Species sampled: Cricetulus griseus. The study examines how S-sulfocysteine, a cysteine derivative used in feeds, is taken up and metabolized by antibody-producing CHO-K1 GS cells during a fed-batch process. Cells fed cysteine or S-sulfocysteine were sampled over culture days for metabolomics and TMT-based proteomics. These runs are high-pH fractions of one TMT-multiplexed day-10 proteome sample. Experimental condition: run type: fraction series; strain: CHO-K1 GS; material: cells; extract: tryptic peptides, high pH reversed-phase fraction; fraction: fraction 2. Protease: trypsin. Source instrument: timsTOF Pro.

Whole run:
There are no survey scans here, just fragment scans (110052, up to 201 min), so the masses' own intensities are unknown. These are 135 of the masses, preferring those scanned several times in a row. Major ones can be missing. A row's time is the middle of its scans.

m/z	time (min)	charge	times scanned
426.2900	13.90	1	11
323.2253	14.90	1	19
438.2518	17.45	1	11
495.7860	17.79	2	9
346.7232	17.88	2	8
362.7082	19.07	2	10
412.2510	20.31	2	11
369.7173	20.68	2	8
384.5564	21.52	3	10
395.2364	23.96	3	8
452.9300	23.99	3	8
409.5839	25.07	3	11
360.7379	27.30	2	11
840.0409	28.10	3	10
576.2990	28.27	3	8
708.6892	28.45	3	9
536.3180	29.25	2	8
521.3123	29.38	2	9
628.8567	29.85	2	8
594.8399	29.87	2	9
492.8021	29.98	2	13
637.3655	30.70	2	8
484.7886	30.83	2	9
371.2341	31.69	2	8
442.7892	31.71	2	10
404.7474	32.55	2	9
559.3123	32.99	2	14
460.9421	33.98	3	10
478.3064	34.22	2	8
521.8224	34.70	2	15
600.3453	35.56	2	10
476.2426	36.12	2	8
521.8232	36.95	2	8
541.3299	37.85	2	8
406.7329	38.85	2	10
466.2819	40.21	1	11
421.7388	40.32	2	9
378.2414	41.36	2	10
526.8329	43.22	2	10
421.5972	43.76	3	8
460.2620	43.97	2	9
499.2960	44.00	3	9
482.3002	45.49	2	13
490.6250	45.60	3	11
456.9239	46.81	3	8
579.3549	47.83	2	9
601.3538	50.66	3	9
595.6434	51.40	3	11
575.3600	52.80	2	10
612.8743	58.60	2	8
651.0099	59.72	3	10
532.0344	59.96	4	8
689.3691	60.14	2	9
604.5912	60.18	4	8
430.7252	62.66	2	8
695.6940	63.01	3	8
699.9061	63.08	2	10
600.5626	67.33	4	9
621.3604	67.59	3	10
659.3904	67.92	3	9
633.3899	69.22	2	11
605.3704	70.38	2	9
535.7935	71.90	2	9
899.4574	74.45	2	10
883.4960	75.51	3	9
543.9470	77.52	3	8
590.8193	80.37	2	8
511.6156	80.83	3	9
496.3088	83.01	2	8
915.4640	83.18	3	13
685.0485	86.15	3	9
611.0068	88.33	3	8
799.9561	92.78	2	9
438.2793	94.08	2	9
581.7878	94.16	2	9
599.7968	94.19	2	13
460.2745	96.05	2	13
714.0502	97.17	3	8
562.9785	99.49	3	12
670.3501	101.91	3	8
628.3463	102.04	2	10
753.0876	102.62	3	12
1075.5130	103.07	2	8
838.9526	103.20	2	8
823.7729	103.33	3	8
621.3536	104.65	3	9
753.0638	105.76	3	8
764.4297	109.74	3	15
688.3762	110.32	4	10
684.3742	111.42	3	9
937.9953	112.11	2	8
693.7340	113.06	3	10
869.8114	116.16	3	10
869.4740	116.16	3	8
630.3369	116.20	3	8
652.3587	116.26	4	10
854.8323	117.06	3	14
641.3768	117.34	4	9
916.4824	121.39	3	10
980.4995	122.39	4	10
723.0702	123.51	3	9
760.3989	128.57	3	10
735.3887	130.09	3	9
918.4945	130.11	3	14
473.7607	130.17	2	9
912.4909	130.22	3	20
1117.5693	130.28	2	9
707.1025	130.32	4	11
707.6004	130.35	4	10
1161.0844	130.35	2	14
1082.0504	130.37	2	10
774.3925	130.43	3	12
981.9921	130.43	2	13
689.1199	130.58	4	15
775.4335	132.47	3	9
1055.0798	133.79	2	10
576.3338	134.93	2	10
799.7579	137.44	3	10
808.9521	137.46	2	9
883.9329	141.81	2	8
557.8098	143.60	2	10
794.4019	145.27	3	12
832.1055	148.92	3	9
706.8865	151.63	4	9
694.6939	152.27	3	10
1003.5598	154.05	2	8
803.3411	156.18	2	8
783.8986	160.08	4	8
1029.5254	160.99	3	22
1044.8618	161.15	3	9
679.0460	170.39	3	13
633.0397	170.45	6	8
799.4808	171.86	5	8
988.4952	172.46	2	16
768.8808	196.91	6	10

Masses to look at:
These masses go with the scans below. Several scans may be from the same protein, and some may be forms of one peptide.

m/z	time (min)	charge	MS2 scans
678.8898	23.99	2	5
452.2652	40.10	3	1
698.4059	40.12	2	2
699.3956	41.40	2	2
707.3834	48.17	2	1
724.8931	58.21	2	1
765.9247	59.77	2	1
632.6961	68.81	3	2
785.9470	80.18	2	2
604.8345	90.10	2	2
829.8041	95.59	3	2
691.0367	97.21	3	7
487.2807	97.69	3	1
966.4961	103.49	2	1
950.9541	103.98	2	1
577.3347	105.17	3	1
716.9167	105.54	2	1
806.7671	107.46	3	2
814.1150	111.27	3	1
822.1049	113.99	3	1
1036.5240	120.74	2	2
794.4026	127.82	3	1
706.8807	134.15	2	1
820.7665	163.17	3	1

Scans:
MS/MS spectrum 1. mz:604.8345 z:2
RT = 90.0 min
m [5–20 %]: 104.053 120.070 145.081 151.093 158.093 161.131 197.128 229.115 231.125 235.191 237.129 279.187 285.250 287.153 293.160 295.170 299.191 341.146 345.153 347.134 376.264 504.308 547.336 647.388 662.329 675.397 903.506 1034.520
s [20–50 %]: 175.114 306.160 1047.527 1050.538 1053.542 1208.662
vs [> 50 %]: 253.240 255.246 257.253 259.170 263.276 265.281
Top hit: unassigned

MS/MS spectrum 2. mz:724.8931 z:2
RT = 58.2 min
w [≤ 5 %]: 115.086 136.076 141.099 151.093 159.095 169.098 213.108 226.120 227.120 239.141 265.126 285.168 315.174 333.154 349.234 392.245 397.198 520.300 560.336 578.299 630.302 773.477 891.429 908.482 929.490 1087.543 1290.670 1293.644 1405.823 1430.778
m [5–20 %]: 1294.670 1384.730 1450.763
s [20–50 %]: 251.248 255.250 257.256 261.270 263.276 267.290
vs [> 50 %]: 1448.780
Top hit: (tmtpro)-GASPYGAPATPR
Estimated confidence: 90%
Identified fragments:
immonium Y	136.076
b3	520.300
b7	908.482
y9	929.490
y11	1087.543
parent	1448.780

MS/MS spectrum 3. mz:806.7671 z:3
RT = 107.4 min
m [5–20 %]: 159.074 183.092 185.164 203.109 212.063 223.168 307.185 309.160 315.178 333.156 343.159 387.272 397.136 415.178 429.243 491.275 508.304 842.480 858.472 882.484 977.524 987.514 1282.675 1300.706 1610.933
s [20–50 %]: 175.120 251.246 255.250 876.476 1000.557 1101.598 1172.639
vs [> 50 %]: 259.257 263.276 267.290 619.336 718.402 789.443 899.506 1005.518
Top hit: (tmtpro)-GEQVASEIQATTGNNQVLVR
Estimated confidence: 99%
Identified fragments:
y1	175.120
y3	387.272
b2	491.275
b3	619.336
b4	718.402
b5	789.443
y7	842.480
b6-H2O	858.472
b6	876.476
y8-NH3	882.484
y8	899.506
a7	977.524
b7-H2O	987.514
y9	1000.557
b7	1005.518
y10	1101.598
y11	1172.639
y12-H2O	1282.675
y12	1300.706

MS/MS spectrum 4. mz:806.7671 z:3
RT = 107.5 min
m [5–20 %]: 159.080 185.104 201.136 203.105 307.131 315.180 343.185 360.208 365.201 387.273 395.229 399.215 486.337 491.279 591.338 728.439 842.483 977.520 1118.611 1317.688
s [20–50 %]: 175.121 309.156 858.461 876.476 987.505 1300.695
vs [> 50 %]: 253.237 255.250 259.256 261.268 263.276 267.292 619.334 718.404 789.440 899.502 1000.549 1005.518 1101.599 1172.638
The same precursor as scan 3 and at about the same time. Recurring here: that scan's y1, y3, y7, y8, y9, y10, y11 and y12.
Top hit: (tmtpro)-GEQVASEIQATTGNNQVLVR
Estimated confidence: 99%
Identified fragments:
y1	175.121
y3	387.273
y4	486.337
b2	491.279
a3	591.338
b3	619.334
b4	718.404
y6	728.439
b5	789.440
y7	842.483
b6-H2O	858.461
b6	876.476
y8	899.502
a7	977.520
b7-H2O	987.505
y9	1000.549
b7	1005.518
y10	1101.599
b8	1118.611
y11	1172.638
y12	1300.695
b10	1317.688

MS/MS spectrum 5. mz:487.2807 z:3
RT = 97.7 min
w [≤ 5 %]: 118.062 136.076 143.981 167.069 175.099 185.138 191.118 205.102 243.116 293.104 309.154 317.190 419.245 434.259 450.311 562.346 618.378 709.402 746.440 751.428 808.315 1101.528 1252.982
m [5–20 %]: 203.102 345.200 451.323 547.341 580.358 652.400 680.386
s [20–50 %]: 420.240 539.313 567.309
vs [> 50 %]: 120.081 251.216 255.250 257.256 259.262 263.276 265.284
Top hit: (tmtpro)-DFLAEEK(tmtpro)
Estimated confidence: 99%
Identified fragments:
immonium F	120.081
b1	420.240
y1	451.323
a2	539.313
y2-H2O	562.346
b2	567.309
y2	580.358
a3	652.400
b3	680.386
y3	709.402
b4	751.428

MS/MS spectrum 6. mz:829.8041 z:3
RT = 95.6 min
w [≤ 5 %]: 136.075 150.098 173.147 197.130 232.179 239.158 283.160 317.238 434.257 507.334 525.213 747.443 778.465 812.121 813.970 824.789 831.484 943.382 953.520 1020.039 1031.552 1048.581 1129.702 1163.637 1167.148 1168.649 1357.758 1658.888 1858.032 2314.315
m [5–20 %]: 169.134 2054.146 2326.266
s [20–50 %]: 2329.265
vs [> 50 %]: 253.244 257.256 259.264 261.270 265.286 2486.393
Top hit: (tmtpro)-EPVETAVVNDDK(tmtpro)MK(tmtpro)
Estimated confidence: 90%
Identified fragments:
b1	434.257
b12(2+)	953.520
y4	1129.702
y11	1858.032
y13	2054.146

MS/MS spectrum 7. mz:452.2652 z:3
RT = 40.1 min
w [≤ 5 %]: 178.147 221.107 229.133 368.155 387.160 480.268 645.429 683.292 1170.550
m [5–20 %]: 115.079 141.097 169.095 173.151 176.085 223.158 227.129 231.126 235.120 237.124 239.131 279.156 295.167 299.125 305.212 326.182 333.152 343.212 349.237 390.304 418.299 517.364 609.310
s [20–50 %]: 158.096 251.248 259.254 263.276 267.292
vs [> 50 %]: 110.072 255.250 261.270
Top hit: (tmtpro)-IVQTEHPAR
Estimated confidence: 99%
Identified fragments:
immonium H	110.072
y2-NH3	229.133
cleaved tag	305.212
y3-NH3	326.182
y3	343.212
int. TEH	368.155
a1	390.304
b1	418.299
y4	480.268
b2	517.364
y5	609.310
b3	645.429

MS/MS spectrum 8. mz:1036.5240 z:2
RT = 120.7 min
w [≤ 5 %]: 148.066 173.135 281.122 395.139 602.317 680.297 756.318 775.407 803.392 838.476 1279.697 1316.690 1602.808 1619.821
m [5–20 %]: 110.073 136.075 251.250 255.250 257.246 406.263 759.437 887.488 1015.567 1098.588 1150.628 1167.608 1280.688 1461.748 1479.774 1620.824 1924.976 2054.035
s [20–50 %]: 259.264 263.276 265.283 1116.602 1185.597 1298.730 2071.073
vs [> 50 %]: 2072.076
Top hit: (tmtpro)-TPQQGAQTSLYC(cam)ALTE
Estimated confidence: 90%
Identified fragments:
immonium Y	136.075
int. YC(cam)A	395.139
b1	406.263
y6	756.318
b4	759.437
b6	887.488
b7	1015.567
b8-H2O	1098.588
b8	1116.602
b9-H2O	1185.597
b10	1316.690
b11-H2O	1461.748
b11	1479.774
b15	1924.976

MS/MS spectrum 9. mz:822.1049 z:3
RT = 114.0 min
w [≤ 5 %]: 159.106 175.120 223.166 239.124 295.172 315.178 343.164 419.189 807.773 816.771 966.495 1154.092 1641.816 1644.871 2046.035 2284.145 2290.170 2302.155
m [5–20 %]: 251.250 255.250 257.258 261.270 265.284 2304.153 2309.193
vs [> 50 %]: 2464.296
Top hit: (tmtpro)-IDGNLVIRPYTPVTSDEDR
Estimated confidence: 60%
Identified fragments:
y1	175.120
y3	419.189
y17(2+)	966.495
b18	2290.170
parent	2464.296

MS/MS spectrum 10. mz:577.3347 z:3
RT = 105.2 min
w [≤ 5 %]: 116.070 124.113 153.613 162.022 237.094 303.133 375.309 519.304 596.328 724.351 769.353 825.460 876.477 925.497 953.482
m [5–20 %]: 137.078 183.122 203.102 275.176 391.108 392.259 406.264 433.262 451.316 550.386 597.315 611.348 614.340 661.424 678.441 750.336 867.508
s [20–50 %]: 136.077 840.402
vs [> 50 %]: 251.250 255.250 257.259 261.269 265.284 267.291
Top hit: (tmtpro)-EYQDLVQVK(tmtpro)
Estimated confidence: 90%
Identified fragments:
immonium Y	136.077
y1	451.316
y2	550.386
b2	597.315
y3	678.441
b4	840.402
b5	953.482

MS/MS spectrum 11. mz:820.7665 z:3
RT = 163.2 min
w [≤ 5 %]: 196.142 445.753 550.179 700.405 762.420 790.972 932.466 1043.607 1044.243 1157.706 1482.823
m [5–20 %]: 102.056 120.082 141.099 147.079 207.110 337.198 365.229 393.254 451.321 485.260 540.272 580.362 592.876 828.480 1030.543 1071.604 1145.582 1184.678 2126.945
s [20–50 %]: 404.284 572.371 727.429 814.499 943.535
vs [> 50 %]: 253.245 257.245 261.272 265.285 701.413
Top hit: (tmtpro)-VPAELEQIMDSDTFEK(tmtpro)
Estimated confidence: 99%
Identified fragments:
immonium E	102.056
immonium F	120.082
b1	404.284
y1	451.321
b3	572.371
y2	580.362
b4	701.413
y3	727.429
b5	814.499
y4	828.480
b6	943.535
y6	1030.543
a7	1043.607
b7	1071.604
y7	1145.582
b8	1184.678

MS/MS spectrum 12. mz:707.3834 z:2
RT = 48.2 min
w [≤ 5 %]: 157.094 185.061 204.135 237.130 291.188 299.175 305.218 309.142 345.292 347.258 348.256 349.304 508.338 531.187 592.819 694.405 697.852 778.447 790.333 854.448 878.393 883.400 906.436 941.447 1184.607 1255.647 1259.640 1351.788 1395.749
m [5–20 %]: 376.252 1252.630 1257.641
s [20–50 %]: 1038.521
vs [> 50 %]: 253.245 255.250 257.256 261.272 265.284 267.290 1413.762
Top hit: (tmtpro)-APSC(cam)GEGK(tmtpro)
Estimated confidence: 90%
Identified fragments:
a1	348.256
b1	376.252
y2	508.338
y4	694.405
y5	854.448
b6	906.436
y7	1038.521
parent	1413.762

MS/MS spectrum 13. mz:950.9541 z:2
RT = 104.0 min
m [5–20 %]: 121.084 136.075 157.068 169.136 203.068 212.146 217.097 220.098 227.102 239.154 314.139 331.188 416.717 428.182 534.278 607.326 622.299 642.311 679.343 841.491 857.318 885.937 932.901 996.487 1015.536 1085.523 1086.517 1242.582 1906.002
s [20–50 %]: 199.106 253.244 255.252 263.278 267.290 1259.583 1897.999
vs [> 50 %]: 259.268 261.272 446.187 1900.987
Top hit: (tmtpro)-C(cam)VDTSFASSPVPESN
Estimated confidence: 65%
Identified fragments:
y2-NH3	203.068
y4-H2O	428.182
y4	446.187
y6	642.311
b3	679.343
b6-H2O	996.487
b7	1085.523
b7+i	1086.517
b9	1259.583

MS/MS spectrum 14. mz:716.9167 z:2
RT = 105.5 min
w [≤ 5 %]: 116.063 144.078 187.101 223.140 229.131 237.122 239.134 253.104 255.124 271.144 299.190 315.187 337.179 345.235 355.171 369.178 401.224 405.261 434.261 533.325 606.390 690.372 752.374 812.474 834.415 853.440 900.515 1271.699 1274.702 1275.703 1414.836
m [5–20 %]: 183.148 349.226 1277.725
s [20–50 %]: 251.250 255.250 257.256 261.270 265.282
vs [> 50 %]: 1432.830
Top hit: (tmtpro)-EVPISLEVSR
Estimated confidence: 90%
Identified fragments:
y6-NH3(2+)	337.179
b1	434.261
b2	533.325
y6	690.372
b5-H2O	812.474
y8	900.515
parent	1432.830

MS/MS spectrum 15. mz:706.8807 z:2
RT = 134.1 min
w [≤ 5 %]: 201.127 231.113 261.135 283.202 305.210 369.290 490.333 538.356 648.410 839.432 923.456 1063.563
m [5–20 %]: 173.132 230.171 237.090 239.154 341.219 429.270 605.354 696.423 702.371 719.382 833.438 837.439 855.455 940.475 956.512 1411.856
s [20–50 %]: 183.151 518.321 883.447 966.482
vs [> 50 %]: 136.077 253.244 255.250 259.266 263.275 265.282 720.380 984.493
Top hit: (tmtpro)-NVSDYTPLSL
Estimated confidence: 99%
Identified fragments:
immonium Y	136.077
y4	429.270
a2	490.333
b2	518.321
b3	605.354
b4-H2O	702.371
b4	720.380
a5	855.455
b5	883.447
b6-H2O	966.482
b6	984.493

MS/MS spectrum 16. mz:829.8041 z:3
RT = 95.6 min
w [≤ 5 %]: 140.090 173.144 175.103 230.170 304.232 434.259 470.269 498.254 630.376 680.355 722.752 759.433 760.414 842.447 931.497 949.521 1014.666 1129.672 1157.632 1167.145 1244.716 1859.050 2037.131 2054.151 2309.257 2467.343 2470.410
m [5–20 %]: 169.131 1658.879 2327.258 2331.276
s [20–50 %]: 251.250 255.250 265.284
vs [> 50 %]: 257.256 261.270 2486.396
Top hit: (tmtpro)-EPVETAVVNDDK(tmtpro)MK(tmtpro)
Estimated confidence: 90%
Identified fragments:
b1	434.259
b3	630.376
b4	759.433
b5-H2O	842.447
b6	931.497
y3	1014.666
y4	1129.672
y5	1244.716
y13-NH3	2037.131
y13	2054.151

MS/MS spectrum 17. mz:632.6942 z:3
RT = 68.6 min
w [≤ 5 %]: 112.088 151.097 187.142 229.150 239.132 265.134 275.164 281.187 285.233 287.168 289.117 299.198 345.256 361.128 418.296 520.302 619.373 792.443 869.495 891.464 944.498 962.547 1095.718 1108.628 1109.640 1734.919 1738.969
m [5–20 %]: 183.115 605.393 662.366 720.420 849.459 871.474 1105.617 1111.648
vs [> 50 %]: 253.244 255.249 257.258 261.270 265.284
Top hit: (tmtpro)-SQVTLRDPDEK(tmtpro)
Estimated confidence: 90%
Identified fragments:
immonium R-NH3	112.088
b2	520.302
b3	619.373
b4	720.420
y4	792.443

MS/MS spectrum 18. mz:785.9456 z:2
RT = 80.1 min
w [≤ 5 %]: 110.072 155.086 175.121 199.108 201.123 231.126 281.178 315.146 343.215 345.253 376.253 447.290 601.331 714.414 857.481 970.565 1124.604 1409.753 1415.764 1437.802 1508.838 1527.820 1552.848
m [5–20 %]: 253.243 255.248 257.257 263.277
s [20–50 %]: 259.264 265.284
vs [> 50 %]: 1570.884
Top hit: (tmtpro)-AAPGQQLPESLR
Estimated confidence: 90%
Identified fragments:
y1	175.121
b1	376.253
b2	447.290
y5	601.331
y6	714.414
b6	857.481
b7	970.565
y10	1124.604
parent	1570.884

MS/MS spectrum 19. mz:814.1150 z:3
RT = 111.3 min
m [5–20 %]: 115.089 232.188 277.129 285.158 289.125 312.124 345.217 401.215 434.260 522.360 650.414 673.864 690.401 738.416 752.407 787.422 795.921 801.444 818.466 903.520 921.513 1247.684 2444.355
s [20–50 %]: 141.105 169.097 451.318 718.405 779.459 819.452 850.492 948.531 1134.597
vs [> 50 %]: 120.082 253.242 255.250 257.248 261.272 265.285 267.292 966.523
Top hit: (tmtpro)-EQGVTFPAIGSQAAEQAK(tmtpro)
Estimated confidence: 99%
Identified fragments:
immonium F	120.082
int. QGV	285.158
b1	434.260
y1	451.318
y2	522.360
y3	650.414
b4	718.405
y4	779.459
b5-H2O	801.444
b5	819.452
y5	850.492
y6-H2O	903.520
b6	966.523
b8	1134.597
b9	1247.684

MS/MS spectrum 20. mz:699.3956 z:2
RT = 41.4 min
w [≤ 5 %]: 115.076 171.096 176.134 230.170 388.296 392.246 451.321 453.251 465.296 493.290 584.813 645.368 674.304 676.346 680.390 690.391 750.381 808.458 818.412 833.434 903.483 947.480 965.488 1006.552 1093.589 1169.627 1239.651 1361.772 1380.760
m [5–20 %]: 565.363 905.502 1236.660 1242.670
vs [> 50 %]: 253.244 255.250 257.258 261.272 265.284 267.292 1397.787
Top hit: (tmtpro)-STPQDNK(tmtpro)
Estimated confidence: 90%
Identified fragments:
b1	392.246
y1	451.321
y5(2+)	453.251
a2	465.296
b2	493.290
y2	565.363
y3	680.390
parent-H2O(2+)	690.391
y4	808.458
b5	833.434
y5	905.502
b6	947.480
y6	1006.552
parent	1397.787

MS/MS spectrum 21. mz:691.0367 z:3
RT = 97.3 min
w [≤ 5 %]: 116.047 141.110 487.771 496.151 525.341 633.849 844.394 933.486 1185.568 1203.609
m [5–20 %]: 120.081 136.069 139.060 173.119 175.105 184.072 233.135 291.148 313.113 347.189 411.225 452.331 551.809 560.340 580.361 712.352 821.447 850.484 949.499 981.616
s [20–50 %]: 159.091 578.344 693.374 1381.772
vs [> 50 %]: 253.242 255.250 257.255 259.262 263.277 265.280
Top hit: (tmtpro)-SVSDQQAVDAWEK(tmtpro)
Estimated confidence: 80%
Identified fragments:
immonium W	159.091
b3-H2O	560.340
b3	578.344
y2	580.361
b4	693.374
b5	821.447
b6	949.499

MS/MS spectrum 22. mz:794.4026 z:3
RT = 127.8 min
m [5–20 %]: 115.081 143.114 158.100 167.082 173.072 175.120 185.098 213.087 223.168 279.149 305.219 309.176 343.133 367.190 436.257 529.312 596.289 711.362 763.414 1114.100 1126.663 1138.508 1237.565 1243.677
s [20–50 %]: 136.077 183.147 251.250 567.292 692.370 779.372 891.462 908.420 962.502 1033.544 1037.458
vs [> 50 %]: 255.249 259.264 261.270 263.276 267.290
Top hit: (tmtpro)-MMPDEETPLAAQAYGLSPR
Estimated confidence: 90%
Identified fragments:
immonium Y	136.077
y1	175.120
b1	436.257
y5	529.312
b2	567.292
y6	692.370
y7	763.414
b4	779.372
y8	891.462
b5	908.420
y9	962.502
y10	1033.544
b6	1037.458
b7	1138.508
y12	1243.677

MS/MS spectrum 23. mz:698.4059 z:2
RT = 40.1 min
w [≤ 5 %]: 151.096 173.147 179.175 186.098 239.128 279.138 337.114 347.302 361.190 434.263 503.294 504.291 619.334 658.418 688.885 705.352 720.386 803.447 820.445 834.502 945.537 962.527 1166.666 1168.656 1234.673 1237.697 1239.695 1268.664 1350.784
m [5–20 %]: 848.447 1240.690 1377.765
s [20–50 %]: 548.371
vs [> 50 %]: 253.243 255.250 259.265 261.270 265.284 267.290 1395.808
Top hit: (tmtpro)-EQGTQPK(tmtpro)
Estimated confidence: 80%
Identified fragments:
b1	434.263
y2	548.371
b3	619.334
y3-H2O	658.418
b4	720.386
a5	820.445
y5	834.502
b5	848.447
y6-NH3	945.537
parent	1395.808

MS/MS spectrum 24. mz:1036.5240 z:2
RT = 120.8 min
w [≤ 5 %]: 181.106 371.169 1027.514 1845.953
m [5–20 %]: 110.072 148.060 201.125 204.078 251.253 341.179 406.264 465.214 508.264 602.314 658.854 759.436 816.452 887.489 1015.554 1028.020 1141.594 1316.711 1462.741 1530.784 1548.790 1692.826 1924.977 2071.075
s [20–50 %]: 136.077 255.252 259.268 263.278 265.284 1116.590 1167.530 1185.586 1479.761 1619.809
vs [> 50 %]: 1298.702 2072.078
Same precursor as scan 8 and at about the same time. Recurring here: that scan's b1, b4, b6, b7, b8, b10, b11 and b15.
Top hit: (tmtpro)-TPQQGAQTSLYC(cam)ALTE
Estimated confidence: 90%
Identified fragments:
immonium Y	136.077
y1	148.060
int. SL	201.125
b1	406.264
b4	759.436
b5	816.452
b6	887.489
b7	1015.554
parent-H2O(2+)	1027.514
parent-NH3(2+)	1028.020
b8	1116.590
y10-H2O	1167.530
b10-H2O	1298.702
b10	1316.711
b11-NH3	1462.741
b11	1479.761
b13-H2O	1692.826
b15	1924.977

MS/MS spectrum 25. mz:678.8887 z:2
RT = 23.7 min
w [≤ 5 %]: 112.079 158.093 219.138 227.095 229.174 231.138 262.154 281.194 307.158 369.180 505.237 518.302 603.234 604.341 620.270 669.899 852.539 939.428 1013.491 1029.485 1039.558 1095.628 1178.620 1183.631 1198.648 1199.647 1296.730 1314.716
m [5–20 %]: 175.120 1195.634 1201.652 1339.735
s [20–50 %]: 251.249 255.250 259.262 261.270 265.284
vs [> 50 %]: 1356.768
Top hit: (tmtpro)-K(tmtpro)DAGDSR
Estimated confidence: 60%
Identified fragments:
y1-NH3	158.093
y1	175.120
y2	262.154
y5	505.237
y6-NH3	603.234
y6	620.270
b2	852.539
b5	1095.628

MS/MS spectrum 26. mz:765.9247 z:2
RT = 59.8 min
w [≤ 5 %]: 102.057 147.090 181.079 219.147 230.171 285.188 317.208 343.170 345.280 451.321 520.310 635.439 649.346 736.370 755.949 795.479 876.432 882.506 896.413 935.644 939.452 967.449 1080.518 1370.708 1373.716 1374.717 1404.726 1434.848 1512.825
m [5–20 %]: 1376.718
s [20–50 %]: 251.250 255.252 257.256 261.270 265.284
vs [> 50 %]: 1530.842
Top hit: (tmtpro)-NTESC(cam)AIK(tmtpro)
Estimated confidence: 90%
Identified fragments:
y1	451.321
b2	520.310
y3	635.439
b3	649.346
b4	736.370
y4	795.479
y5	882.506
b5	896.413
a6	939.452
b6	967.449
b7	1080.518
parent	1530.842

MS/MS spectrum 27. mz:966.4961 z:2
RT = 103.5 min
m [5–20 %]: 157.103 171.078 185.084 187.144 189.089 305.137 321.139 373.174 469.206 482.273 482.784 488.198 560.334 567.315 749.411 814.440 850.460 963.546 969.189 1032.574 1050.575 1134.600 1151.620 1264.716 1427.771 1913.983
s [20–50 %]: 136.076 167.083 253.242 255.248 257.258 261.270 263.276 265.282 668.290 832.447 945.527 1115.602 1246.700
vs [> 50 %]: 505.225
Top hit: (tmtpro)-QQSTTLSTLYPSTSN
Estimated confidence: 99%
Identified fragments:
immonium Y	136.076
int. ST-H2O	171.078
int. ST	189.089
y3	321.139
int. PSTS	373.174
y5-NH3	488.198
y5	505.225
y6	668.290
b4	749.411
b5-H2O	832.447
b5	850.460
b6-H2O	945.527
b6	963.546
b7-H2O	1032.574
b7	1050.575
b8-NH3	1134.600
b8	1151.620
b9-H2O	1246.700
b9	1264.716
b10	1427.771

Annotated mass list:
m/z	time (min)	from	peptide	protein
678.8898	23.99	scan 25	(tmtpro)-K(tmtpro)DAGDSR (uncertain)	Synm, if the peptide is right
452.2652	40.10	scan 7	(tmtpro)-IVQTEHPAR	Rif1
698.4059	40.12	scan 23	(tmtpro)-EQGTQPK(tmtpro) (uncertain)	Ciapin1, if the peptide is right
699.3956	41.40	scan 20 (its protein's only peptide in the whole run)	(tmtpro)-STPQDNK(tmtpro)	F-box/WD repeat-containing protein 10 (G3GVL6) (rests on one peptide)
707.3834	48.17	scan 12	(tmtpro)-APSC(cam)GEGK(tmtpro)	Ciapin1
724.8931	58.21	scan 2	(tmtpro)-GASPYGAPATPR	Rif1
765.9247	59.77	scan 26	(tmtpro)-NTESC(cam)AIK(tmtpro)	Rif1
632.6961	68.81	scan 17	(tmtpro)-SQVTLRDPDEK(tmtpro)	NADH-cytochrome b5 reductase (G3H3L4)
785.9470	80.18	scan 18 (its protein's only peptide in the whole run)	(tmtpro)-AAPGQQLPESLR	Phospho1 (rests on one peptide)
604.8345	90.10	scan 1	unassigned	-
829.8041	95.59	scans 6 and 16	(tmtpro)-EPVETAVVNDDK(tmtpro)MK(tmtpro)	Ciapin1
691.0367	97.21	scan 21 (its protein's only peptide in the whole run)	(tmtpro)-SVSDQQAVDAWEK(tmtpro) (uncertain)	Noc2l, if the peptide is right (rests on one peptide)
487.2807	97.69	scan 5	(tmtpro)-DFLAEEK(tmtpro)	NADP-retinol dehydrogenase (A0A061I382)
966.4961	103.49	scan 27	(tmtpro)-QQSTTLSTLYPSTSN	Stam
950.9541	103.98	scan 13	(tmtpro)-C(cam)VDTSFASSPVPESN (uncertain)	Rif1, if the peptide is right
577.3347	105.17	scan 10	(tmtpro)-EYQDLVQVK(tmtpro)	Synm
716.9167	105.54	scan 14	(tmtpro)-EVPISLEVSR	Synm
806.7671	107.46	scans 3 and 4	(tmtpro)-GEQVASEIQATTGNNQVLVR	a variant or close relative of NADP-retinol dehydrogenase (A0A061I382)
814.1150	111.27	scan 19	(tmtpro)-EQGVTFPAIGSQAAEQAK(tmtpro)	Stam
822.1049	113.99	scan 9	(tmtpro)-IDGNLVIRPYTPVTSDEDR (uncertain)	NADH-cytochrome b5 reductase (G3H3L4), if the peptide is right
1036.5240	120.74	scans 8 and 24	(tmtpro)-TPQQGAQTSLYC(cam)ALTE	NADP-retinol dehydrogenase (A0A061I382)
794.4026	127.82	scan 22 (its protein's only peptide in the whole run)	(tmtpro)-MMPDEETPLAAQAYGLSPR	Peroxisomal biogenesis factor 3 (A0A9J7GJH4) (rests on one peptide)
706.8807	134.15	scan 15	(tmtpro)-NVSDYTPLSL	Ankrd17
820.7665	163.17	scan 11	(tmtpro)-VPAELEQIMDSDTFEK(tmtpro)	Zmpste24

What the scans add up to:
- Scans 2, 7 and 26: 3 peptides of Telomere-associated protein RIF1 (Rif1, A0A9J7G6T6). These scans cover residues 399-410, 1729-1736 and 1954-1962 of its 2429 residues. Scan 13 may belong here too.
- Scans 3, 4, 5, 8 and 24: 3 peptides of NADP-retinol dehydrogenase (H671_5g13949, A0A061I382) or of its close relatives.
- Scans 6, 12 and 16: 2 peptides of Anamorsin (Ciapin1, G3HIL4). These scans cover residues 97-110 and 232-239 of its 309 residues. Scan 23 may belong here too.
- Scans 10 and 14: 2 peptides of Synemin isoform X2 (Synm, A0A061IFD4). These scans cover residues 293-301 and 576-585 of its 1545 residues. Scan 25 may belong here too.
- Scans 19 and 27: 2 peptides of Signal transducing adapter molecule 1 (Stam, A0A061IF59). These scans cover residues 137-154 and 189-203 of its 553 residues.